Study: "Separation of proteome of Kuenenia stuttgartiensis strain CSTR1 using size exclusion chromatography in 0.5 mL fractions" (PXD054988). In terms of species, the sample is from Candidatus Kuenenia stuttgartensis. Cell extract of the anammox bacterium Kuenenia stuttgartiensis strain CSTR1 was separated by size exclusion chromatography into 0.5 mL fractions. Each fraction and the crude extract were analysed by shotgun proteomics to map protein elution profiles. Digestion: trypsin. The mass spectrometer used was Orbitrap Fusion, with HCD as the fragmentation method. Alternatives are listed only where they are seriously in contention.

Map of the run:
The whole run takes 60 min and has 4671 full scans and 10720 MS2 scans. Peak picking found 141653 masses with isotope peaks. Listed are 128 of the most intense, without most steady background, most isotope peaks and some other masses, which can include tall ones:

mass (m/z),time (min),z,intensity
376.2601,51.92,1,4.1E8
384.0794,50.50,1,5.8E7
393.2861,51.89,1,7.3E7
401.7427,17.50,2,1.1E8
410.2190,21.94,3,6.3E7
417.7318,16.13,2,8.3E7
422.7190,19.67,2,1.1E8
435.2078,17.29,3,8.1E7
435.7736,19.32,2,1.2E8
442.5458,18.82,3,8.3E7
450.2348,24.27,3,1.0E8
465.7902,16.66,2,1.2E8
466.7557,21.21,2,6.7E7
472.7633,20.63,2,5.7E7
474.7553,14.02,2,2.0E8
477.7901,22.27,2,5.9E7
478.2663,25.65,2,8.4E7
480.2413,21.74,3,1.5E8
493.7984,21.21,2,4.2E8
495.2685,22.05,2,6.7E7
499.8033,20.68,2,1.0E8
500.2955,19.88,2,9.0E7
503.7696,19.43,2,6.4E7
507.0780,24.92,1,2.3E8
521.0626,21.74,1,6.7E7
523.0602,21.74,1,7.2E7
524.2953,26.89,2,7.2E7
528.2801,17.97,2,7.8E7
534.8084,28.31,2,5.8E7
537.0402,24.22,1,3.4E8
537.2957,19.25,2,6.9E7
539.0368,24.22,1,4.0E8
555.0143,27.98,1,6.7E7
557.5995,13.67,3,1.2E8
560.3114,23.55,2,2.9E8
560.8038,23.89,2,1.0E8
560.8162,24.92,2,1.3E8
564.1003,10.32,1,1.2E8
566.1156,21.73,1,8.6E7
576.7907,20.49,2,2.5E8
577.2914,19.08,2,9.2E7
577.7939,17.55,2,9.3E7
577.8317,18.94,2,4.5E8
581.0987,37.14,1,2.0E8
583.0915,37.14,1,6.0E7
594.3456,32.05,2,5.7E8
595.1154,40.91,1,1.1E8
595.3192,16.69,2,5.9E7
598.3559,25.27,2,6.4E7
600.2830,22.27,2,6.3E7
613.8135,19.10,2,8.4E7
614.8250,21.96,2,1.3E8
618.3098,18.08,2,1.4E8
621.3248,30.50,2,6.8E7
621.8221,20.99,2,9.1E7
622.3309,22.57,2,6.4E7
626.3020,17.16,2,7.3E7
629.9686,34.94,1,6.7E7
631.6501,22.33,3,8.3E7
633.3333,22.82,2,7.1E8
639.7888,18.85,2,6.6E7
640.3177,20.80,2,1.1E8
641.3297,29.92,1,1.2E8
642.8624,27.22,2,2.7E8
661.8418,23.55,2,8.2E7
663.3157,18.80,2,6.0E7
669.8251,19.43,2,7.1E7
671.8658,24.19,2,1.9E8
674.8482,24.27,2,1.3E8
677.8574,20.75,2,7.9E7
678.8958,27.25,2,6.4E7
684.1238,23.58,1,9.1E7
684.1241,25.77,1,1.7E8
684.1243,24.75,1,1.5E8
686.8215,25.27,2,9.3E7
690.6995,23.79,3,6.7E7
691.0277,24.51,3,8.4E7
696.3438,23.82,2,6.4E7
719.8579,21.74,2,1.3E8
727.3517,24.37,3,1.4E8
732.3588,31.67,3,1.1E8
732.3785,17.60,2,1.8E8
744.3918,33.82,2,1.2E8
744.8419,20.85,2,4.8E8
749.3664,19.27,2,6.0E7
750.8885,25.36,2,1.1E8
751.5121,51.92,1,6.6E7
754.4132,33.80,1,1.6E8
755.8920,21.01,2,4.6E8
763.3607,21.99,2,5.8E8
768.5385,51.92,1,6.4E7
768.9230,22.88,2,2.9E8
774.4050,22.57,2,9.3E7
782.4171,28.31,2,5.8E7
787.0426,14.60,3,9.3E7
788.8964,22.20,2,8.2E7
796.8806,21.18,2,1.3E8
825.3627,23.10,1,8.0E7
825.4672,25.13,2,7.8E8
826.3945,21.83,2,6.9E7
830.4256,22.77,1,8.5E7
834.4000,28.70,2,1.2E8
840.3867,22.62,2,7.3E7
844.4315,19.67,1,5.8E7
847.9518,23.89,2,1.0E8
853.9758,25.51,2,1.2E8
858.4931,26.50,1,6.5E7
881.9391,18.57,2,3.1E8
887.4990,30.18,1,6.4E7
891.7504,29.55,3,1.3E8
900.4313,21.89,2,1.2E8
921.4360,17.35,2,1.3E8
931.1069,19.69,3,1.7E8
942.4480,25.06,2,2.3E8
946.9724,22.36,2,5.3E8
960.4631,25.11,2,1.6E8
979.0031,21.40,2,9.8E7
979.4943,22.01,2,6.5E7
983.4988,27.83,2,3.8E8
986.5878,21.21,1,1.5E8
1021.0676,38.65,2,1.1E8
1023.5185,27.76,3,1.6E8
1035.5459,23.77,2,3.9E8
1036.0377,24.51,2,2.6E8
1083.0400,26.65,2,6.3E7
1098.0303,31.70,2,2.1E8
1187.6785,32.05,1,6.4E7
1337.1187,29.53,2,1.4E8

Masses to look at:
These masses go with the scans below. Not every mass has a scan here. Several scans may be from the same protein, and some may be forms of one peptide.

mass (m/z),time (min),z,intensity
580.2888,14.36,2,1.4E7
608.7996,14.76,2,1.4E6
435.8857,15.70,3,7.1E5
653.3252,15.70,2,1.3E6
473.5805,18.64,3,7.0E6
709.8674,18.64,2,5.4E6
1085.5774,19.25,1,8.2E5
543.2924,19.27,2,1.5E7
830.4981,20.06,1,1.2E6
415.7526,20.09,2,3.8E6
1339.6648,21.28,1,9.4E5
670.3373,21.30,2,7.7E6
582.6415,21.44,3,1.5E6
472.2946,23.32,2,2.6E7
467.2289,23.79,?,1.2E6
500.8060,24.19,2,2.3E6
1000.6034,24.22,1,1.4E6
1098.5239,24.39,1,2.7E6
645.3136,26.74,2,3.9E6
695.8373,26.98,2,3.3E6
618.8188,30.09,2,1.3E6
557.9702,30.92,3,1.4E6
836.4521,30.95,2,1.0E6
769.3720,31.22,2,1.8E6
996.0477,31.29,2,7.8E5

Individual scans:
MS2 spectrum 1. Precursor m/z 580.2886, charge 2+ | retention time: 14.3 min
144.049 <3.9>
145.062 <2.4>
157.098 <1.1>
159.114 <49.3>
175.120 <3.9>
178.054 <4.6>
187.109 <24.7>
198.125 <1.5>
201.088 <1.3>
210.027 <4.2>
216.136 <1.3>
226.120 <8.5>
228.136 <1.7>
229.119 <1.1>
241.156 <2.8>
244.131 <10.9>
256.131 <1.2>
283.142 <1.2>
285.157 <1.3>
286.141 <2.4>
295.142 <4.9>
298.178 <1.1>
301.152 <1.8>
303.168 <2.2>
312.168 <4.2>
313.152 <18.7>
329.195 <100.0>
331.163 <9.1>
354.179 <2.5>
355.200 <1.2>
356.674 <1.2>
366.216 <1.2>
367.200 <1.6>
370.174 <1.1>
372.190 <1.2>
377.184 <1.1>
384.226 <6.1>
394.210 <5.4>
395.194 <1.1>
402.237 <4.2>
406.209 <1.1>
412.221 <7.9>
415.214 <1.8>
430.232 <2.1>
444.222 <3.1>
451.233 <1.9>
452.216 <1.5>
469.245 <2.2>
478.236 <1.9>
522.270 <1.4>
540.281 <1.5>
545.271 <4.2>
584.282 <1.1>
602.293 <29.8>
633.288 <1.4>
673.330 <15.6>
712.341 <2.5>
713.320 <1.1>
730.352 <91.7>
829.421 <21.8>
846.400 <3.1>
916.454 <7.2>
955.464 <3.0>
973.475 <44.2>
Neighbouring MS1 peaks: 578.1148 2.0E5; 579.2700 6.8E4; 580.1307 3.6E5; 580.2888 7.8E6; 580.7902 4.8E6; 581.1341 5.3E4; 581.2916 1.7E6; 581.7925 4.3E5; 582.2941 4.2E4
Peptide: SVGSVGAGTDPGR
Est. probability: 0.99
From: Large ribosomal subunit protein uL3 (rplC, A0A2C9CKH7, Kuenenia stuttgartiensis)
Labelled peaks: 145.062: internal GS; 157.098: internal VG; 159.114: a2; 175.120: y1; 187.109: b2; 216.136: a3; 226.120: b3-H2O; 228.136: internal VGA; 244.131: b3; 285.157: internal VGAG; 301.152: internal GSVG; 303.168: a4; 312.168: y3-NH3; 313.152: b4-H2O; 329.195: y3; 331.163: b4; 356.674: y8-H2O^2; 402.237: a5; 406.209: y9-H2O^2; 412.221: b5-H2O; 415.214: y9^2; 430.232: b5; 444.222: y4; 469.245: b6-H2O; 478.236: y11-H2O^2; 540.281: b7-H2O; 545.271: y5; 584.282: y6-H2O; 602.293: y6; 673.330: y7; 712.341: y8-H2O; 713.320: y8-NH3; 730.352: y8; 829.421: y9; 916.454: y10; 955.464: y11-H2O; 973.475: y11

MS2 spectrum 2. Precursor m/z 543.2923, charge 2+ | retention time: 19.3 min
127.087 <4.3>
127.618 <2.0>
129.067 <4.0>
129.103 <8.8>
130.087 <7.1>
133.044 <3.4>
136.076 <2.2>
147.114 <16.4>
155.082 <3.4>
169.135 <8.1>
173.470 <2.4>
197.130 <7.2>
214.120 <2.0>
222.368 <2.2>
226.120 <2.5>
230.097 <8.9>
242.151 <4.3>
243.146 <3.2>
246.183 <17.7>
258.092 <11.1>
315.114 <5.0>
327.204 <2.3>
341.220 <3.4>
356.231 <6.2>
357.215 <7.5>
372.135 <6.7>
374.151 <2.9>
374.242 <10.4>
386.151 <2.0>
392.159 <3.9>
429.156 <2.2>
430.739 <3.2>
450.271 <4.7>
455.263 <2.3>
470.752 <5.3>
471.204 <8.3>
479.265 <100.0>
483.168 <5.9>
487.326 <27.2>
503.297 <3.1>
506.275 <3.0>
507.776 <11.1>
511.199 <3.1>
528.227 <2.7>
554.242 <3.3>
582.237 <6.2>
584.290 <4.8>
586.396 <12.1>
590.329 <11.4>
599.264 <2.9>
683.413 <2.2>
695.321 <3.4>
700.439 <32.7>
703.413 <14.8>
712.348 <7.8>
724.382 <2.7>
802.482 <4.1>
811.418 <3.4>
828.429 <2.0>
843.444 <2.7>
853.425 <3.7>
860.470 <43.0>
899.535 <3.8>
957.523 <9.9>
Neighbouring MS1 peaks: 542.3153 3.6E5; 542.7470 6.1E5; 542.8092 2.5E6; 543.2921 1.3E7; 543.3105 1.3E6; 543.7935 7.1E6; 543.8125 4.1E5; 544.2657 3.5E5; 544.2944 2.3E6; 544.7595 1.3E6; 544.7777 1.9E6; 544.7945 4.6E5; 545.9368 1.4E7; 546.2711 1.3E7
Peptide: AGPC[+57.0215]NVLQVK
Est. probability: 0.99
From: Large ribosomal subunit protein uL3 (rplC, A0A2C9CKH7, Kuenenia stuttgartiensis)
Labelled peaks: 127.087: internal GP-CO; 129.067: b2; 129.103: y1-H2O; 130.087: y1-NH3; 133.044: imm C(cam); 147.114: y1; 155.082: internal GP; 214.120: internal NV; 226.120: b3; 230.097: internal PC[+57.0215]-CO; 242.151: internal LQ; 246.183: y2; 258.092: internal PC[+57.0215]; 315.114: internal GPC[+57.0215]; 327.204: internal NVL; 341.220: internal VLQ; 356.231: y3-H2O; 357.215: y3-NH3; 372.135: internal PC[+57.0215]N; 374.151: internal C[+57.0215]NV; 374.242: y3; 386.151: b4; 429.156: internal GPC[+57.0215]N; 430.739: y7^2; 455.263: internal NVLQ; 470.752: y8-NH3^2; 471.204: internal PC[+57.0215]NV; 479.265: y8^2; 483.168: b5-NH3; 487.326: y4; 507.776: y9^2; 582.237: b6-NH3; 584.290: internal PC[+57.0215]NVL; 586.396: y5; 599.264: b6; 683.413: y6-NH3; 695.321: b7-NH3; 700.439: y6; 712.348: b7; 843.444: y7-NH3; 860.470: y7; 957.523: y8

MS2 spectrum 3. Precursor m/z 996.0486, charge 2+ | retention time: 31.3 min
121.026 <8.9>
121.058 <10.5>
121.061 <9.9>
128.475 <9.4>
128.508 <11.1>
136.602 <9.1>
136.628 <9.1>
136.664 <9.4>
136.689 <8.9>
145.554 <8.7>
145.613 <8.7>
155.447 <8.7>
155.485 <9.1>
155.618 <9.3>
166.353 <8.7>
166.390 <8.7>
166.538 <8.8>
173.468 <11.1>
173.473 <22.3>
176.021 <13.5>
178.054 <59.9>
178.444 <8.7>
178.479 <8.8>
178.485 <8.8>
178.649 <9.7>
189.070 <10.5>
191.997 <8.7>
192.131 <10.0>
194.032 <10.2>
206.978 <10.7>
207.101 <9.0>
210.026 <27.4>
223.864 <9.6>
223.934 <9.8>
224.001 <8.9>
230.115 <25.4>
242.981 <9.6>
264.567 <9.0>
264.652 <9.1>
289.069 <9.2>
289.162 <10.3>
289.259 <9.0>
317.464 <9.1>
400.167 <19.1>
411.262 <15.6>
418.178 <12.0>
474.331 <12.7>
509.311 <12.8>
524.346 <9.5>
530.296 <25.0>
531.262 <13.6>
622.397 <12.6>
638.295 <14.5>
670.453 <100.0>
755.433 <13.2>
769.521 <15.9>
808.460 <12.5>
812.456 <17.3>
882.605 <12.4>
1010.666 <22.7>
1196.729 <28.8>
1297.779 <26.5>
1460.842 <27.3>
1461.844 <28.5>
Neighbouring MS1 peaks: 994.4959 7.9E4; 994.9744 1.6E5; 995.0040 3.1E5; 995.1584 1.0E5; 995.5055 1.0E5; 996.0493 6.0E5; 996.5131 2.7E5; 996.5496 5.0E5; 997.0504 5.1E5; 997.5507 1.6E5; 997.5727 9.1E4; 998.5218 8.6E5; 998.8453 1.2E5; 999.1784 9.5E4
Peptide: GMTQIYTGEGALVPVTLIK
Est. probability: 0.99
From: Large ribosomal subunit protein uL3 (rplC, A0A2C9CKH7, Kuenenia stuttgartiensis)
Labelled peaks: 189.070: b2; 400.167: b4-H2O; 411.262: internal PVTL; 418.178: b4; 474.331: y4; 524.346: internal PVTLI; 531.262: b5; 670.453: y6; 769.521: y7; 882.605: y8; 1010.666: y10; 1196.729: y12; 1297.779: y13; 1460.842: y14; 1461.844: y14 13C

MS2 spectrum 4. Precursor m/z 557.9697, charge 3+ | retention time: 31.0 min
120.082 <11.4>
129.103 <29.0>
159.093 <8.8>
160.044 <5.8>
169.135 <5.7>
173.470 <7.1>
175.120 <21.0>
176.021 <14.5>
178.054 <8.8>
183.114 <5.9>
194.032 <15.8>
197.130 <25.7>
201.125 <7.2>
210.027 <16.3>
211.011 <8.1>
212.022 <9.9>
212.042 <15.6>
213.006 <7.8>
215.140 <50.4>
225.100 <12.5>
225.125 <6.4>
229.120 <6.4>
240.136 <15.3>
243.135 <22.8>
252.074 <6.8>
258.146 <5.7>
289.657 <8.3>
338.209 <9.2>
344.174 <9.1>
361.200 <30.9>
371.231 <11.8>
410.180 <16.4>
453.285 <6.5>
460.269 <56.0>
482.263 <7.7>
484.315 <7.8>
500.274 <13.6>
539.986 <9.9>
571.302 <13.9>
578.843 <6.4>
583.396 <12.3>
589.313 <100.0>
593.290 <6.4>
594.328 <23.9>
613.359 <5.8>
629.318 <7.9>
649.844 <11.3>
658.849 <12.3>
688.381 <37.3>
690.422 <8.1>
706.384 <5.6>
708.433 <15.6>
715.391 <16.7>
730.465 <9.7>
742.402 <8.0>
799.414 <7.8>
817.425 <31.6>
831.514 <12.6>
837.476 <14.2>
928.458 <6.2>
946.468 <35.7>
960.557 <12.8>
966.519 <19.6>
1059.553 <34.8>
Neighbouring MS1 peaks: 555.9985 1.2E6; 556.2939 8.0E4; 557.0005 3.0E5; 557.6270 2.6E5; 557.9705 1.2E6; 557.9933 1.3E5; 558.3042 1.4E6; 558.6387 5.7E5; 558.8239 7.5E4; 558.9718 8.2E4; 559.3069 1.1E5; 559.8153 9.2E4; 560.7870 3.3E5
Peptide: ELLEKLEEVEVWR
Est. probability: 0.99
From: histidine kinase (KsCSTR_14580, Q1Q1C9, Kuenenia stuttgartiensis)
Labelled peaks: 159.093: imm W; 175.120: y1; 201.125: internal EV-CO; 215.140: a2; 225.125: b2-H2O; 229.120: internal EV; 240.136: internal EK-H2O; 243.135: b2; 258.146: internal EK; 338.209: b3-H2O; 344.174: y2-NH3; 361.200: y2; 371.231: internal LEK; 460.269: y3; 484.315: internal LLEK; 500.274: internal EKLE; 571.302: y4-H2O; 589.313: y4; 594.328: y9^2; 613.359: b5; 649.844: y10-H2O^2; 658.849: y10^2; 688.381: y5; 706.384: y11-H2O^2; 708.433: b6-H2O; 715.391: y11^2; 799.414: y6-H2O; 817.425: y6; 837.476: b7-H2O; 928.458: y7-H2O; 946.468: y7; 966.519: b8-H2O; 1059.553: y8

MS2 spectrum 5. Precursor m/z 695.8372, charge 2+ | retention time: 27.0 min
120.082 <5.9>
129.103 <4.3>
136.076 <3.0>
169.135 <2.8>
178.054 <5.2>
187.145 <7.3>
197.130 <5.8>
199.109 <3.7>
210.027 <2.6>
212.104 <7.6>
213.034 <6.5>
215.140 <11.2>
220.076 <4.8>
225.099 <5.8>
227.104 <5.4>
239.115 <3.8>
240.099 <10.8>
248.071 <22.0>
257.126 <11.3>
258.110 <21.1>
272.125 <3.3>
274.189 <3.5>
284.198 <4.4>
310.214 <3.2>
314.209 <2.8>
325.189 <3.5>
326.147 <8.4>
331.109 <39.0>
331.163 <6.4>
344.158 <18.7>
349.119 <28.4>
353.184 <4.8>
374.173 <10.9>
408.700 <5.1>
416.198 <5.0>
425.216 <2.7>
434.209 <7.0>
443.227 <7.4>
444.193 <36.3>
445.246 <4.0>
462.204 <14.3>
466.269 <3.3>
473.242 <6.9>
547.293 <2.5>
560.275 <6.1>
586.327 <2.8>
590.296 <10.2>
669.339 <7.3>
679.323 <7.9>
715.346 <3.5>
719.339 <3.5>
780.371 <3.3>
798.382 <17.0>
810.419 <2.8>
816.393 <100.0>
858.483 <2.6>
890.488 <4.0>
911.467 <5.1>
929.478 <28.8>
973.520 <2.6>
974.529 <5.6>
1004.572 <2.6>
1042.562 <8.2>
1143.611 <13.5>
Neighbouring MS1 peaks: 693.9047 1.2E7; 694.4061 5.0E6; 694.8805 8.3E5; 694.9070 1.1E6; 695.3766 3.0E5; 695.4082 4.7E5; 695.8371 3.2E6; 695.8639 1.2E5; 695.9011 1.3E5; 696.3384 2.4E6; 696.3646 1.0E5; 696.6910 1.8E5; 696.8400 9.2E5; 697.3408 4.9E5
Peptide: SC[+57.0215]TIIPEFVSHT
Est. probability: 0.99
From: Small ribosomal subunit protein uS19 (rpsS, Q1Q153, Kuenenia stuttgartiensis)
Labelled peaks: 120.082: imm F; 187.145: internal TI-CO; 197.130: internal TI-H2O; 199.109: internal PE-CO; 215.140: internal TI; 220.076: a2; 225.099: internal SH; 227.104: internal PE; 239.115: y2-H2O; 248.071: b2; 257.126: y2; 326.147: y3-H2O; 331.109: b3-H2O; 344.158: y3; 349.119: b3; 374.173: internal PEF; 408.700: y7^2; 425.216: y4-H2O; 434.209: a4; 443.227: y4; 444.193: b4-H2O; 462.204: b4; 473.242: internal PEFV; 560.275: internal PEFVS; 590.296: y5; 719.339: y6; 798.382: y7-H2O; 816.393: y7; 911.467: y8-H2O; 929.478: y8; 1042.562: y9; 1143.611: y10

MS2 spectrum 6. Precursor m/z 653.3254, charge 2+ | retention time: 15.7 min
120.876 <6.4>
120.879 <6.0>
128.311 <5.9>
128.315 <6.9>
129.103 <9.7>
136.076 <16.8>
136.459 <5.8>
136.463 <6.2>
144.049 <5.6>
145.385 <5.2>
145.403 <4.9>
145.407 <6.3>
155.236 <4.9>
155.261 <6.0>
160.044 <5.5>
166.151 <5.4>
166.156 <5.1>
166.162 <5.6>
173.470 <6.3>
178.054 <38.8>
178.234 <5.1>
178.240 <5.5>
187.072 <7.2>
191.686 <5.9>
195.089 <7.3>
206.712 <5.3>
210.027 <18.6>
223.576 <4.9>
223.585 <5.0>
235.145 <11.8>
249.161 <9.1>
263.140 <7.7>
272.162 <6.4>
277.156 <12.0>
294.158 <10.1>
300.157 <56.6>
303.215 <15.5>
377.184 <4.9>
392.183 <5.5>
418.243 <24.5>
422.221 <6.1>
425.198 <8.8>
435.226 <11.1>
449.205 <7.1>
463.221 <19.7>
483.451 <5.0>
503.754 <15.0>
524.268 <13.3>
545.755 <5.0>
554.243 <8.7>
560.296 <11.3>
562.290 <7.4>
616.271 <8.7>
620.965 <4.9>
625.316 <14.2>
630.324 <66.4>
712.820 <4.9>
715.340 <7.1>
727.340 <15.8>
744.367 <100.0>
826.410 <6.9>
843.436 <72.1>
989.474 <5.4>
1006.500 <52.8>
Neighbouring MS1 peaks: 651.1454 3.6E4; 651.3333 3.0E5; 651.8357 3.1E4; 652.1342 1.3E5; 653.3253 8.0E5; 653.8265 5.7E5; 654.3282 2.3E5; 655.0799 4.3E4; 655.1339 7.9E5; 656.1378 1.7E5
Peptide: ADIYVNPDDRK
Est. probability: 0.99
From: histidine kinase (KsCSTR_14580, Q1Q1C9, Kuenenia stuttgartiensis)
Labelled peaks: 129.103: y1-H2O; 136.076: imm Y; 187.072: b2; 235.145: internal YV-CO; 249.161: internal IY-CO; 263.140: internal YV; 272.162: a3; 277.156: internal IY; 300.157: b3; 303.215: y2; 377.184: internal YVN; 392.183: internal DIY; 418.243: y3; 422.221: y7^2; 435.226: a4; 463.221: b4; 503.754: y8^2; 560.296: y9^2; 562.290: b5; 630.324: y5; 727.340: y6-NH3; 744.367: y6; 826.410: y7-NH3; 843.436: y7; 989.474: y8-NH3; 1006.500: y8

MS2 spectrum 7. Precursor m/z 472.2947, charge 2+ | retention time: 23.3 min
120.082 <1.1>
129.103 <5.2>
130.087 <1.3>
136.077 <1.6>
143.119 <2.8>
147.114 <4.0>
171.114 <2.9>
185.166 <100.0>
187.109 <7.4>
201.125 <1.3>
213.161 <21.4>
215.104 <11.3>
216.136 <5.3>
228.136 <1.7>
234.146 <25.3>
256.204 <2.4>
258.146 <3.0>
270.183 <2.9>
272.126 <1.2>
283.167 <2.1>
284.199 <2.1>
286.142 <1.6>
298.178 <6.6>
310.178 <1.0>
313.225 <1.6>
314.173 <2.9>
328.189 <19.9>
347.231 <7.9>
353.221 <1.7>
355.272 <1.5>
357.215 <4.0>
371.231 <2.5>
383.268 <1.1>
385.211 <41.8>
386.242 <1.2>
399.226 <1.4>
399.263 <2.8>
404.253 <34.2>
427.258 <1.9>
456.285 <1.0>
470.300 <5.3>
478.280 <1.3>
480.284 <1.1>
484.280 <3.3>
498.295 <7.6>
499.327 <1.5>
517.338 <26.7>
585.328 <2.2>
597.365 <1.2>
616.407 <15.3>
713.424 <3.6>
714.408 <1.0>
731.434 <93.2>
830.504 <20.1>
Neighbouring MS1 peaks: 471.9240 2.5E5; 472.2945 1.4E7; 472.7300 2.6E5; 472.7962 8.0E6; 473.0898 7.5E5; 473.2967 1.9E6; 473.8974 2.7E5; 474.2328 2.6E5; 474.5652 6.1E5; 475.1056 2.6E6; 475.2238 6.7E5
Peptide: LVDVIGISK
Est. probability: 0.99
From: Large ribosomal subunit protein uL3 (rplC, A0A2C9CKH7, Kuenenia stuttgartiensis)
Labelled peaks: 129.103: y1-H2O; 130.087: y1-NH3; 143.119: internal IG-CO; 147.114: y1; 171.114: internal IG; 185.166: a2; 187.109: internal VD-CO; 201.125: internal IS; 213.161: b2; 215.104: internal VD; 216.136: y2-H2O; 234.146: y2; 258.146: internal GIS; 270.183: internal VIG; 284.199: internal IGI; 310.178: b3-H2O; 314.173: internal VDV; 328.189: b3; 347.231: y3; 357.215: y7-H2O^2; 371.231: internal IGIS; 383.268: internal VIGI; 385.211: internal DVIG; 386.242: y4-H2O; 399.263: a4; 404.253: y4; 427.258: b4; 499.327: y5-H2O; 517.338: y5; 597.365: b6; 616.407: y6; 713.424: y7-H2O; 714.408: y7-NH3; 731.434: y7; 830.504: y8

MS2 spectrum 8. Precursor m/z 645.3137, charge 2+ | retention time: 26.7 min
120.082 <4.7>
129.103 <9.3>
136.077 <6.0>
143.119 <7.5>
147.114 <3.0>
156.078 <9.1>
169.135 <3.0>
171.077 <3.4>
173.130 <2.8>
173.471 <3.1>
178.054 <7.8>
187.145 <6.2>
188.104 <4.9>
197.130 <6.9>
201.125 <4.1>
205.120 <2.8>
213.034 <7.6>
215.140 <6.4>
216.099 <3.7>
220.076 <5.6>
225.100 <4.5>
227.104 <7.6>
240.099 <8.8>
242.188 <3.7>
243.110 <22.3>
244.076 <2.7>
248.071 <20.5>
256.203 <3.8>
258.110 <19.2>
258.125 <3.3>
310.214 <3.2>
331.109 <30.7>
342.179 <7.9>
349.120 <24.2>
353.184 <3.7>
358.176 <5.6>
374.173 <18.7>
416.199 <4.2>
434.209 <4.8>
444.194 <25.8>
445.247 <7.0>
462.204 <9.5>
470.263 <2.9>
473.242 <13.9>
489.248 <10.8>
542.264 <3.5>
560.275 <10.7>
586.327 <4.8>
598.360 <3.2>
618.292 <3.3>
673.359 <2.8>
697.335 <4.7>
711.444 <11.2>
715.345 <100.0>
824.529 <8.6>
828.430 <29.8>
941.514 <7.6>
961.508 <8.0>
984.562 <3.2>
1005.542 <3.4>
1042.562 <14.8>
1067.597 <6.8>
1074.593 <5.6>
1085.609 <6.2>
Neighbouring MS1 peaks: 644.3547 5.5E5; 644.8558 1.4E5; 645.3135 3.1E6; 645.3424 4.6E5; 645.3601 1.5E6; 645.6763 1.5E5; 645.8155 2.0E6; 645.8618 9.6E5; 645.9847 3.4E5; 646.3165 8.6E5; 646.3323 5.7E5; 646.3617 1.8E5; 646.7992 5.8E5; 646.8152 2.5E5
Relative to scan 5, the neutral mass is about 101.05 Da lighter. The peaks in common include that scan's b2, b3 and b4. Shifted by that mass: scan 5's y2 to 156.078 (y1 here), y3 to 243.110 (y2 here), y4 to 342.179 (y3 here), y5 to 489.248 (y4 here), y6 to 618.292 (y5 here).
Peptide: SC[+57.0215]TIIPEFVSH
Est. probability: 0.99
From: Small ribosomal subunit protein uS19 (rpsS, Q1Q153, Kuenenia stuttgartiensis)
Labelled peaks: 120.082: imm F; 156.078: y1; 187.145: internal TI-CO; 197.130: internal TI-H2O; 215.140: internal TI; 220.076: a2; 225.100: y2-H2O; 227.104: internal PE; 243.110: y2; 248.071: b2; 331.109: b3-H2O; 342.179: y3; 349.120: b3; 358.176: y6^2; 374.173: internal PEF; 434.209: a4; 444.194: b4-H2O; 462.204: b4; 473.242: internal PEFV; 489.248: y4; 560.275: internal PEFVS; 618.292: y5; 697.335: y6-H2O; 715.345: y6; 828.430: y7; 941.514: y8; 1042.562: y9

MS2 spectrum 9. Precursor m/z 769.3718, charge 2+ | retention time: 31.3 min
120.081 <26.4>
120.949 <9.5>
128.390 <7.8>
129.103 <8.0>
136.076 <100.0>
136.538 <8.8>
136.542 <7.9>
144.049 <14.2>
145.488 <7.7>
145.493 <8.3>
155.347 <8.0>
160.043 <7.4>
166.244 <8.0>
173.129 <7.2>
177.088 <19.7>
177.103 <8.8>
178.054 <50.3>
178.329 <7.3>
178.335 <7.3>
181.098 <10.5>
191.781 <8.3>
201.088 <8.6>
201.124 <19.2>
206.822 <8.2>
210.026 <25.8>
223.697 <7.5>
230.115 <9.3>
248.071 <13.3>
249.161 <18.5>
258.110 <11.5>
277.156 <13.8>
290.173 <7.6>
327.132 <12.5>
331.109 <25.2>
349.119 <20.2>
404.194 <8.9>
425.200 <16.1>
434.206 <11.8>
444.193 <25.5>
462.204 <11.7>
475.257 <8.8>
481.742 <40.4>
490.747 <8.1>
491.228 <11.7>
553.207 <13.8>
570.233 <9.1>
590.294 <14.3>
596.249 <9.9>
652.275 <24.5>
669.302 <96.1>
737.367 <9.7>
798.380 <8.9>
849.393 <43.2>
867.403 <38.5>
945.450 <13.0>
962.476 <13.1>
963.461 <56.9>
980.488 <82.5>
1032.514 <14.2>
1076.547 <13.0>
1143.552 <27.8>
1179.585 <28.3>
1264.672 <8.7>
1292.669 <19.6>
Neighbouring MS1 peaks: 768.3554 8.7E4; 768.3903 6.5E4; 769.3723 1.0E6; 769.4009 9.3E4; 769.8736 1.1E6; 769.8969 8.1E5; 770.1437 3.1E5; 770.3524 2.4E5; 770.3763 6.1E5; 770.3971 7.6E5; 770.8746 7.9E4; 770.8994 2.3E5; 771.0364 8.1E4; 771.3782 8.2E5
Compared with scan 5, this peptide measures about 147.07 Da heavier. Shared peaks include that scan's b2, b3 and b4. Shifted by that mass: that scan's y2 to 404.194 (y3 here), y3 to 491.228 (y4 here), y4 to 590.294 (y5 here), y5 to 737.367 (y6 here), y7 to 963.461 (y8 here).
Peptide: SC[+57.0215]TIIPEFVSHTF
Est. probability: 0.99
From: Small ribosomal subunit protein uS19 (rpsS, Q1Q153, Kuenenia stuttgartiensis)
Labelled peaks: 120.081: imm F; 248.071: b2; 331.109: b3-H2O; 349.119: b3; 404.194: y3; 434.206: a4; 444.193: b4-H2O; 462.204: b4; 491.228: y4; 590.294: y5; 737.367: y6; 945.450: y8-H2O; 963.461: y8; 1076.547: y9

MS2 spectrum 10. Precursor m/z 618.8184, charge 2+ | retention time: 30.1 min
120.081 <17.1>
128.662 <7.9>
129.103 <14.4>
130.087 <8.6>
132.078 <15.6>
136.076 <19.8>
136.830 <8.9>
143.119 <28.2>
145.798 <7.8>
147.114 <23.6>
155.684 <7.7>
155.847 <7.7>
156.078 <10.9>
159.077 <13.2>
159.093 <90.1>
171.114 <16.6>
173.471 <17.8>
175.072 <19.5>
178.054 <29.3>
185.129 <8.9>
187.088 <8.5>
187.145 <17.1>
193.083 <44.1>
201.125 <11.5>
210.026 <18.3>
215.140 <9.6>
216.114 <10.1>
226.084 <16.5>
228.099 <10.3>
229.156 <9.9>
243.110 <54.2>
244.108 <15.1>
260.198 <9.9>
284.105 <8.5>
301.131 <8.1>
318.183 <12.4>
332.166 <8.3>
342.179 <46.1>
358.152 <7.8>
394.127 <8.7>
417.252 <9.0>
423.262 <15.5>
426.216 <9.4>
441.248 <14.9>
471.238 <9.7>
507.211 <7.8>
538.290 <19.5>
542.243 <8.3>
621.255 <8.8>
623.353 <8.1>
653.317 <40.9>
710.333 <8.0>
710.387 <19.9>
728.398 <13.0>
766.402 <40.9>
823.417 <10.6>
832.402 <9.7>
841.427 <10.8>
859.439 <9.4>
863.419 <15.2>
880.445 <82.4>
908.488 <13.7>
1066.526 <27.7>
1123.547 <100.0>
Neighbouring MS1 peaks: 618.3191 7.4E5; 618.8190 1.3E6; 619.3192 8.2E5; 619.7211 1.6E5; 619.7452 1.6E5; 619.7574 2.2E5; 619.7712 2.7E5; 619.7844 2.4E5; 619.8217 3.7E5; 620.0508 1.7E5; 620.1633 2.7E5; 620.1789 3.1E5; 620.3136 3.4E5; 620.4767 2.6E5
Peptide: IGWNLDDYIK
Est. probability: 0.99
From: ATP synthase subunit b (atpF, Q1Q5S0, Kuenenia stuttgartiensis)
Labelled peaks: 129.103: y1-H2O; 130.087: y1-NH3; 136.076: imm Y; 143.119: a2; 147.114: y1; 159.093: imm W; 171.114: b2; 216.114: internal GW-CO; 244.108: internal GW; 260.198: y2; 301.131: internal WN; 358.152: internal GWN; 394.127: internal DDY; 423.262: y3; 471.238: b4; 507.211: internal LDDY; 538.290: y4; 653.317: y5; 766.402: y6; 863.419: y7-NH3; 880.445: y7; 1066.526: y8; 1123.547: y9

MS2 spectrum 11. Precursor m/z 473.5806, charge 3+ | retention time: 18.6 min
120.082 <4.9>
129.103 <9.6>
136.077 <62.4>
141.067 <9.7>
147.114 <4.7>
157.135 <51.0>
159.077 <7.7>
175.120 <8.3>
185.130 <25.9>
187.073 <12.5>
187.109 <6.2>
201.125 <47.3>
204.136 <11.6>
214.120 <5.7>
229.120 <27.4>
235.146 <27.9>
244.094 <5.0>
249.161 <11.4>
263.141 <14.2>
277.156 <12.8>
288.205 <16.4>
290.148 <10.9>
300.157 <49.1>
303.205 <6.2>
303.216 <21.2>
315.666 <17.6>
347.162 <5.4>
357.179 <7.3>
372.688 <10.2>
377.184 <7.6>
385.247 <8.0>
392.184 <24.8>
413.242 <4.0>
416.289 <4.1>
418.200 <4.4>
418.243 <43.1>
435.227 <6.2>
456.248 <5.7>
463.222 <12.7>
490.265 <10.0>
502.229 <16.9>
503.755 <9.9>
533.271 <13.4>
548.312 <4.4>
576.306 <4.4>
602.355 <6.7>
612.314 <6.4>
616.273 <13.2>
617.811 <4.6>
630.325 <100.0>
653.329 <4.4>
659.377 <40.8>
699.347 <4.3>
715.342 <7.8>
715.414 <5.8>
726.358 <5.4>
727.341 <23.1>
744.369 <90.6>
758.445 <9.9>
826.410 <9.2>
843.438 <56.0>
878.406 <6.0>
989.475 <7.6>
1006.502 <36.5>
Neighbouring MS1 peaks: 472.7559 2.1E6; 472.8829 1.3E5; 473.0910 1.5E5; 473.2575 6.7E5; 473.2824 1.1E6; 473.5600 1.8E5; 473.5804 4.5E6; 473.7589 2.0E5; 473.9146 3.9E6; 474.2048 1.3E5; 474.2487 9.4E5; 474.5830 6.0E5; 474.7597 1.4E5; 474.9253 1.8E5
Compared with scan 6, this peptide measures about 113.08 Da heavier. The peaks in common include scan 6's y2, y3, y5, y6, y7, y8 and y8^2. Moved by the same mass: scan 6's b2 to 300.157 (b3 here), b3 to 413.242 (b4 here), b4 to 576.306 (b5 here).
Peptide: LADIYVNPDDRK
Est. probability: 0.99
From: histidine kinase (KsCSTR_14580, Q1Q1C9, Kuenenia stuttgartiensis)
Labelled peaks: 129.103: y1-H2O; 136.077: imm Y; 147.114: y1; 157.135: a2; 159.077: internal AD-CO; 185.130: b2; 187.073: internal AD; 201.125: internal DI-CO; 214.120: internal VN; 229.120: internal DI; 235.146: internal YV-CO; 249.161: internal IY-CO; 263.141: internal YV; 277.156: internal IY; 300.157: b3; 303.216: y2; 315.666: y5^2; 372.688: y6^2; 377.184: internal YVN; 385.247: a4; 392.184: internal DIY; 413.242: b4; 418.243: y3; 463.222: internal ADIY; 503.755: y8^2; 533.271: y4; 548.312: a5; 576.306: b5; 612.314: y5-H2O; 617.811: y10^2; 630.325: y5; 653.329: y11^2; 726.358: y6-H2O; 727.341: y6-NH3; 744.369: y6; 826.410: y7-NH3; 843.438: y7; 989.475: y8-NH3; 1006.502: y8

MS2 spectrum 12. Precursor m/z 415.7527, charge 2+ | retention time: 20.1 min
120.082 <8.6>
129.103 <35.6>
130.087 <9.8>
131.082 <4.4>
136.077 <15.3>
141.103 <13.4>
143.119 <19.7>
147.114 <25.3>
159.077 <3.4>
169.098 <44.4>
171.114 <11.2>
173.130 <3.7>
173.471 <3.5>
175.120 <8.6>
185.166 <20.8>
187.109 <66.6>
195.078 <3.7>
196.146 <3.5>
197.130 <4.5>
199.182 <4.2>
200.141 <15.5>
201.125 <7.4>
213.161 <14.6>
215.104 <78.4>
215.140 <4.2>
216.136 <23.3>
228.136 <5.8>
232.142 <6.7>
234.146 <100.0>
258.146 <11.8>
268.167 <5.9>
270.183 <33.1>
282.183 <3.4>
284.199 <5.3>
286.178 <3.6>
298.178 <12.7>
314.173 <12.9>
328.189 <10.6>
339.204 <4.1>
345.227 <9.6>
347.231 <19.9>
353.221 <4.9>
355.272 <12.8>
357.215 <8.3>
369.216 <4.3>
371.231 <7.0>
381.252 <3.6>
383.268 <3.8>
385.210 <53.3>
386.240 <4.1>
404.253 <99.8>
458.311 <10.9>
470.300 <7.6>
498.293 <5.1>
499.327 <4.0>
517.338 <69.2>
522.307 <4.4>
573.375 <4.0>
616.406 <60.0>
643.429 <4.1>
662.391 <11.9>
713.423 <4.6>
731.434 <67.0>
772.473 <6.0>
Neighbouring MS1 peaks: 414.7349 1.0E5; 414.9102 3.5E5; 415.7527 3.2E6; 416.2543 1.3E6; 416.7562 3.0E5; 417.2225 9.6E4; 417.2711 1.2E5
Relative to scan 7, this peptide measures about 113.08 Da lighter. Recurring here: scan 7's y1, y2, y3, y4, y5, y6 and y7. Shifted by that mass: that scan's b3 to 215.104 (b2 here), b4 to 314.173 (b3 here).
Peptide: VDVIGISK
Est. probability: 0.99
From: Large ribosomal subunit protein uL3 (rplC, A0A2C9CKH7, Kuenenia stuttgartiensis)
Labelled peaks: 129.103: y1-H2O; 130.087: y1-NH3; 143.119: internal IG-CO; 147.114: y1; 171.114: internal IG; 173.130: internal IS-CO; 185.166: internal VI-CO; 187.109: a2; 201.125: internal IS; 213.161: internal VI; 215.104: b2; 216.136: y2-H2O; 234.146: y2; 258.146: internal GIS; 270.183: internal VIG; 284.199: internal IGI; 286.178: a3; 314.173: b3; 328.189: internal DVI; 347.231: y3; 357.215: y7-H2O^2; 371.231: internal IGIS; 383.268: internal VIGI; 385.210: internal DVIG; 386.240: y4-H2O; 404.253: y4; 499.327: y5-H2O; 517.338: y5; 616.406: y6; 713.423: y7-H2O; 731.434: y7

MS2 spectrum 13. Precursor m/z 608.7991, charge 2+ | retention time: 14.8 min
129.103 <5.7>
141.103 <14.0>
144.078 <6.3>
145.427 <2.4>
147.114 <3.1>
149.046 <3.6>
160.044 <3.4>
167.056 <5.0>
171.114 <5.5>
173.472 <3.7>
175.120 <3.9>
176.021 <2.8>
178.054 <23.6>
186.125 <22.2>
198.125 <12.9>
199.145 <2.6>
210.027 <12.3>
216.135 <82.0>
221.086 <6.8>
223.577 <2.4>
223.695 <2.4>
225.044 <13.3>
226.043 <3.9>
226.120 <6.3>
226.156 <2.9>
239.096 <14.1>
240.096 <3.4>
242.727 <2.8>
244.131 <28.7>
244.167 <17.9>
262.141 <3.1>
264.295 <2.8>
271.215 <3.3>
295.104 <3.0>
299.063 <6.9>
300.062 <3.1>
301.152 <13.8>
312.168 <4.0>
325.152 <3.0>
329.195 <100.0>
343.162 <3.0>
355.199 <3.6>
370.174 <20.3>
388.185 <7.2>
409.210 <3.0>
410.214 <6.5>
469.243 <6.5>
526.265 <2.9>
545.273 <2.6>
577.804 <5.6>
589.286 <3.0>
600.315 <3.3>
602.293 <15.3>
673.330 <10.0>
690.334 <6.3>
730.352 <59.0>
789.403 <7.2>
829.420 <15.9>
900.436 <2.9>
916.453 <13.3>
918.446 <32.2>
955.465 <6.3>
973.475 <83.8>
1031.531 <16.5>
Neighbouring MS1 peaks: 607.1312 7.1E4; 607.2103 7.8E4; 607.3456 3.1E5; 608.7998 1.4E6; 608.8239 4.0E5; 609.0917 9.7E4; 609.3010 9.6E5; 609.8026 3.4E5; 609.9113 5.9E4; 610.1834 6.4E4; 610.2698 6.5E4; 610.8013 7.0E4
Relative to scan 1, the neutral mass is about 57.02 Da heavier. Recurring here: that scan's y3, y5, y6, y7, y8, y9, y10 and y11. Moved by the same mass: that scan's b2 to 244.131, b3 to 301.152, b4 to 388.185.
Peptide: [+57.0215]-SVGSVGAGTDPGR
Est. probability: 0.65
Lower-ranked matches: anything else (confidence 0.35)
From: Large ribosomal subunit protein uL3 (rplC, A0A2C9CKH7, Kuenenia stuttgartiensis), if the peptide is right
Labelled peaks: 175.120: y1; 216.135: a2; 226.120: b2-H2O; 244.131: b2; 301.152: b3; 312.168: y3-NH3; 329.195: y3; 370.174: b4-H2O; 388.185: b4; 469.243: b5-H2O; 526.265: b6-H2O; 545.273: y5; 602.293: y6; 673.330: y7; 730.352: y8; 829.420: y9; 916.453: y10; 955.465: y11-H2O; 973.475: y11

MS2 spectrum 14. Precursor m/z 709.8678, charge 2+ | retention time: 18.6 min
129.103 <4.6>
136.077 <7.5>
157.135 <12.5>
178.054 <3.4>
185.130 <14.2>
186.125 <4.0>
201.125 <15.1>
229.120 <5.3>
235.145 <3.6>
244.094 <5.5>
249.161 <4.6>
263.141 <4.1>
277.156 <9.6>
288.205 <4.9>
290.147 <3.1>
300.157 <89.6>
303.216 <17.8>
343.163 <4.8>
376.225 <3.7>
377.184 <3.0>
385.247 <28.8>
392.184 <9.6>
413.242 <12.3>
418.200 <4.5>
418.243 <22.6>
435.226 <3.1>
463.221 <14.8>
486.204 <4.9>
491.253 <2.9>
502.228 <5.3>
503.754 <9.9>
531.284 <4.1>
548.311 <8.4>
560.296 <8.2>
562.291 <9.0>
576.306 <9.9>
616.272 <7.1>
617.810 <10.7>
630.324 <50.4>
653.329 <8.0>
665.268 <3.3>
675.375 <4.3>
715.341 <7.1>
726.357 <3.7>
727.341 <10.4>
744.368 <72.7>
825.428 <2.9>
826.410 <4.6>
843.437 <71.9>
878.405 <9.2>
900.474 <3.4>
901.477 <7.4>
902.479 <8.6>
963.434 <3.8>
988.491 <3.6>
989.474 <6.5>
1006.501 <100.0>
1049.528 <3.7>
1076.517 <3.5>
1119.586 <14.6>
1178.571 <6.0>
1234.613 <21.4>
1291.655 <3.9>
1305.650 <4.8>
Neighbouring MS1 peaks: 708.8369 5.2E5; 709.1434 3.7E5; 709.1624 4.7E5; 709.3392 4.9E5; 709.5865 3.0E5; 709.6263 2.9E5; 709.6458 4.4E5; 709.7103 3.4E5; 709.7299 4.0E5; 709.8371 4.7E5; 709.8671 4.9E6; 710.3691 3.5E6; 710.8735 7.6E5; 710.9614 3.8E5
Same neutral mass as scan 11, at another charge and at about the same time. The peaks in common include that scan's y3, y5, y6, y7, y8, y8^2, y10^2 and y11^2.
Peptide: LADIYVNPDDRK
Est. probability: 0.99
From: histidine kinase (KsCSTR_14580, Q1Q1C9, Kuenenia stuttgartiensis)
Labelled peaks: 129.103: y1-H2O; 136.077: imm Y; 157.135: a2; 185.130: b2; 201.125: internal DI-CO; 229.120: internal DI; 235.145: internal YV-CO; 249.161: internal IY-CO; 263.141: internal YV; 277.156: internal IY; 300.157: b3; 303.216: y2; 376.225: internal IYV; 377.184: internal YVN; 385.247: a4; 392.184: internal DIY; 413.242: b4; 418.243: y3; 463.221: internal ADIY; 491.253: internal DIYV; 503.754: y8^2; 548.311: a5; 560.296: y9^2; 576.306: b5; 617.810: y10^2; 630.324: y5; 653.329: y11^2; 675.375: b6; 726.357: y6-H2O; 727.341: y6-NH3; 744.368: y6; 825.428: y7-H2O; 826.410: y7-NH3; 843.437: y7; 988.491: y8-H2O; 989.474: y8-NH3; 1006.501: y8; 1119.586: y9; 1234.613: y10; 1305.650: y11

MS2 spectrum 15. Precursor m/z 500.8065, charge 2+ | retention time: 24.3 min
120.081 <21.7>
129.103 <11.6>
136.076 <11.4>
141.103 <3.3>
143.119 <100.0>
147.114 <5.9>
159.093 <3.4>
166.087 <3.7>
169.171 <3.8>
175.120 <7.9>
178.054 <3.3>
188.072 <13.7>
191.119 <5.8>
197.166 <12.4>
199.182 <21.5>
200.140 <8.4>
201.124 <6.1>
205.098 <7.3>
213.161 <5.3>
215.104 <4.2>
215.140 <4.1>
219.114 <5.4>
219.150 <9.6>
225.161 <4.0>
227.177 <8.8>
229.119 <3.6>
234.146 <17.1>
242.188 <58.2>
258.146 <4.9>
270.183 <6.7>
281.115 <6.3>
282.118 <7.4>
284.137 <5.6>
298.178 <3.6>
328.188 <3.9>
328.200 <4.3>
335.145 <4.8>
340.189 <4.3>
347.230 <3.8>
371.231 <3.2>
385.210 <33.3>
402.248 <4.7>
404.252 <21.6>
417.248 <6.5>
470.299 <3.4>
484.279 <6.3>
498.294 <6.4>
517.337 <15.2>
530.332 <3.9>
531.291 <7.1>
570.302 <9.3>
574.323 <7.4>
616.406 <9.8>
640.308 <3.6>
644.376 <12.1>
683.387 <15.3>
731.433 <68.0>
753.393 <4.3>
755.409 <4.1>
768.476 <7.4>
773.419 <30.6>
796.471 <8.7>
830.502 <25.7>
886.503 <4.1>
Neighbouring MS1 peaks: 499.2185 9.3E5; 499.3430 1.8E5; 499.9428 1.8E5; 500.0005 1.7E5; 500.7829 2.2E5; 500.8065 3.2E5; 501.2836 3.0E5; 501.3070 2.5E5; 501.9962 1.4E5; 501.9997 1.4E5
Against scan 7, this peptide measures about 57.02 Da heavier. Shared peaks include scan 7's y1, y2, y3, y4, y5, y6, y7 and y8. Shifted by that mass: scan 7's b2 to 270.183, b3 to 385.210, b4 to 484.279.
Peptide: [+57.0215]-LVDVIGISK
Est. probability: 0.85
Lower-ranked matches: anything else (confidence 0.15)
From: Large ribosomal subunit protein uL3 (rplC, A0A2C9CKH7, Kuenenia stuttgartiensis)
Labelled peaks: 129.103: y1-H2O; 143.119: a1; 147.114: y1; 201.124: internal IS; 213.161: internal VI; 215.104: internal VD; 234.146: y2; 242.188: a2; 258.146: internal GIS; 270.183: b2; 328.188: internal DVI; 347.230: y3; 371.231: internal IGIS; 385.210: b3; 404.252: y4; 484.279: b4; 517.337: y5; 616.406: y6; 731.433: y7; 830.502: y8

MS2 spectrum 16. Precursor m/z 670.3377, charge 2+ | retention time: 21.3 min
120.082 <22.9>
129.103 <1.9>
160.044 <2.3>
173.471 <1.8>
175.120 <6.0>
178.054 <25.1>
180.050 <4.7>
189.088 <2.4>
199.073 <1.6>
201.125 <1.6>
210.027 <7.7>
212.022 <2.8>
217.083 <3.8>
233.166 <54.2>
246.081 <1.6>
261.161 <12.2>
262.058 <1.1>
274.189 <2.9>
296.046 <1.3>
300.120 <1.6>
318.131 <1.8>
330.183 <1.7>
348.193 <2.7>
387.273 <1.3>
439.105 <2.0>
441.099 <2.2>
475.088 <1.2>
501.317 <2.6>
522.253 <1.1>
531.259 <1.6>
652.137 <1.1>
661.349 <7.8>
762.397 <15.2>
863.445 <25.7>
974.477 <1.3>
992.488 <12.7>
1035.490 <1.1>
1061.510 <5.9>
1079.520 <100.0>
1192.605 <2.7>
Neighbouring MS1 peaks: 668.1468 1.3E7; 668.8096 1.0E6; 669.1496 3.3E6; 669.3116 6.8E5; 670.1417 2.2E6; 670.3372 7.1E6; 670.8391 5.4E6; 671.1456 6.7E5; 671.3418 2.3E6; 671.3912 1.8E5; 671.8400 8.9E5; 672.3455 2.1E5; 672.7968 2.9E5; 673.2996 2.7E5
Peptide: FISETTC[+57.0215]NLVR
Est. probability: 0.99
From: histidine kinase (KsCSTR_14580, Q1Q1C9, Kuenenia stuttgartiensis)
Labelled peaks: 120.082: imm F; 175.120: y1; 189.088: internal SE-CO; 199.073: internal SE-H2O; 201.125: internal IS; 217.083: internal SE; 233.166: a2; 261.161: b2; 274.189: y2; 300.120: internal SET-H2O; 318.131: internal SET; 330.183: b3-H2O; 348.193: b3; 387.273: y3; 501.317: y4; 531.259: y9-H2O^2; 661.349: y5; 762.397: y6; 863.445: y7; 974.477: y8-H2O; 992.488: y8; 1061.510: y9-H2O; 1079.520: y9; 1192.605: y10

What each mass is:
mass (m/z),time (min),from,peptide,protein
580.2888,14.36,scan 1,SVGSVGAGTDPGR,rplC
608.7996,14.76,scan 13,[+57.0215]-SVGSVGAGTDPGR (uncertain),"rplC, if the peptide is right"
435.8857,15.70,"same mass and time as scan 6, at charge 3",ADIYVNPDDRK,histidine kinase (Q1Q1C9)
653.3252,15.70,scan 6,ADIYVNPDDRK,histidine kinase (Q1Q1C9)
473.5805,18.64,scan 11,LADIYVNPDDRK,histidine kinase (Q1Q1C9)
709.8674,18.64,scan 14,LADIYVNPDDRK,histidine kinase (Q1Q1C9)
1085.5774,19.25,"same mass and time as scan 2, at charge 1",AGPC[+57.0215]NVLQVK,rplC
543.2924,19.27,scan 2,AGPC[+57.0215]NVLQVK,rplC
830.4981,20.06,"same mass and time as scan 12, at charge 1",VDVIGISK,rplC
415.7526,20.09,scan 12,VDVIGISK,rplC
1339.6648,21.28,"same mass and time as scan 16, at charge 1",FISETTC[+57.0215]NLVR,histidine kinase (Q1Q1C9)
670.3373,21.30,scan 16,FISETTC[+57.0215]NLVR,histidine kinase (Q1Q1C9)
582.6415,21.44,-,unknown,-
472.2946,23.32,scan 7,LVDVIGISK,rplC
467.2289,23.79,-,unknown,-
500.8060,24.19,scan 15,[+57.0215]-LVDVIGISK,rplC
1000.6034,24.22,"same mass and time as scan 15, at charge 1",[+57.0215]-LVDVIGISK,rplC
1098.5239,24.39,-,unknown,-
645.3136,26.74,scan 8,SC[+57.0215]TIIPEFVSH,rpsS
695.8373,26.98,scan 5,SC[+57.0215]TIIPEFVSHT,rpsS
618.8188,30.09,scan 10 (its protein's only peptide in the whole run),IGWNLDDYIK,atpF (rests on one peptide)
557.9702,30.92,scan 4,ELLEKLEEVEVWR,histidine kinase (Q1Q1C9)
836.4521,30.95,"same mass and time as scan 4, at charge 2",ELLEKLEEVEVWR,histidine kinase (Q1Q1C9)
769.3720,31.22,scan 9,SC[+57.0215]TIIPEFVSHTF,rpsS
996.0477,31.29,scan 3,GMTQIYTGEGALVPVTLIK,rplC

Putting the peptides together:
- Scans 1, 2, 3, 7, 12 and 15: 5 peptides of Large ribosomal subunit protein uL3 (rplC, A0A2C9CKH7, Kuenenia stuttgartiensis). These scans cover residues 11-39, 107-115 and 142-154 of its 207 residues. Scan 13 may belong here too.
- Scans 4, 6, 11, 14 and 16: 4 peptides of histidine kinase (KsCSTR_14580, Q1Q1C9, Kuenenia stuttgartiensis). These scans cover residues 181-205 and 219-229 of its 248 residues.
- Scans 5, 8 and 9: 3 peptides of Small ribosomal subunit protein uS19 (rpsS, Q1Q153, Kuenenia stuttgartiensis). These scans cover residues 38-50 of its 89 residues.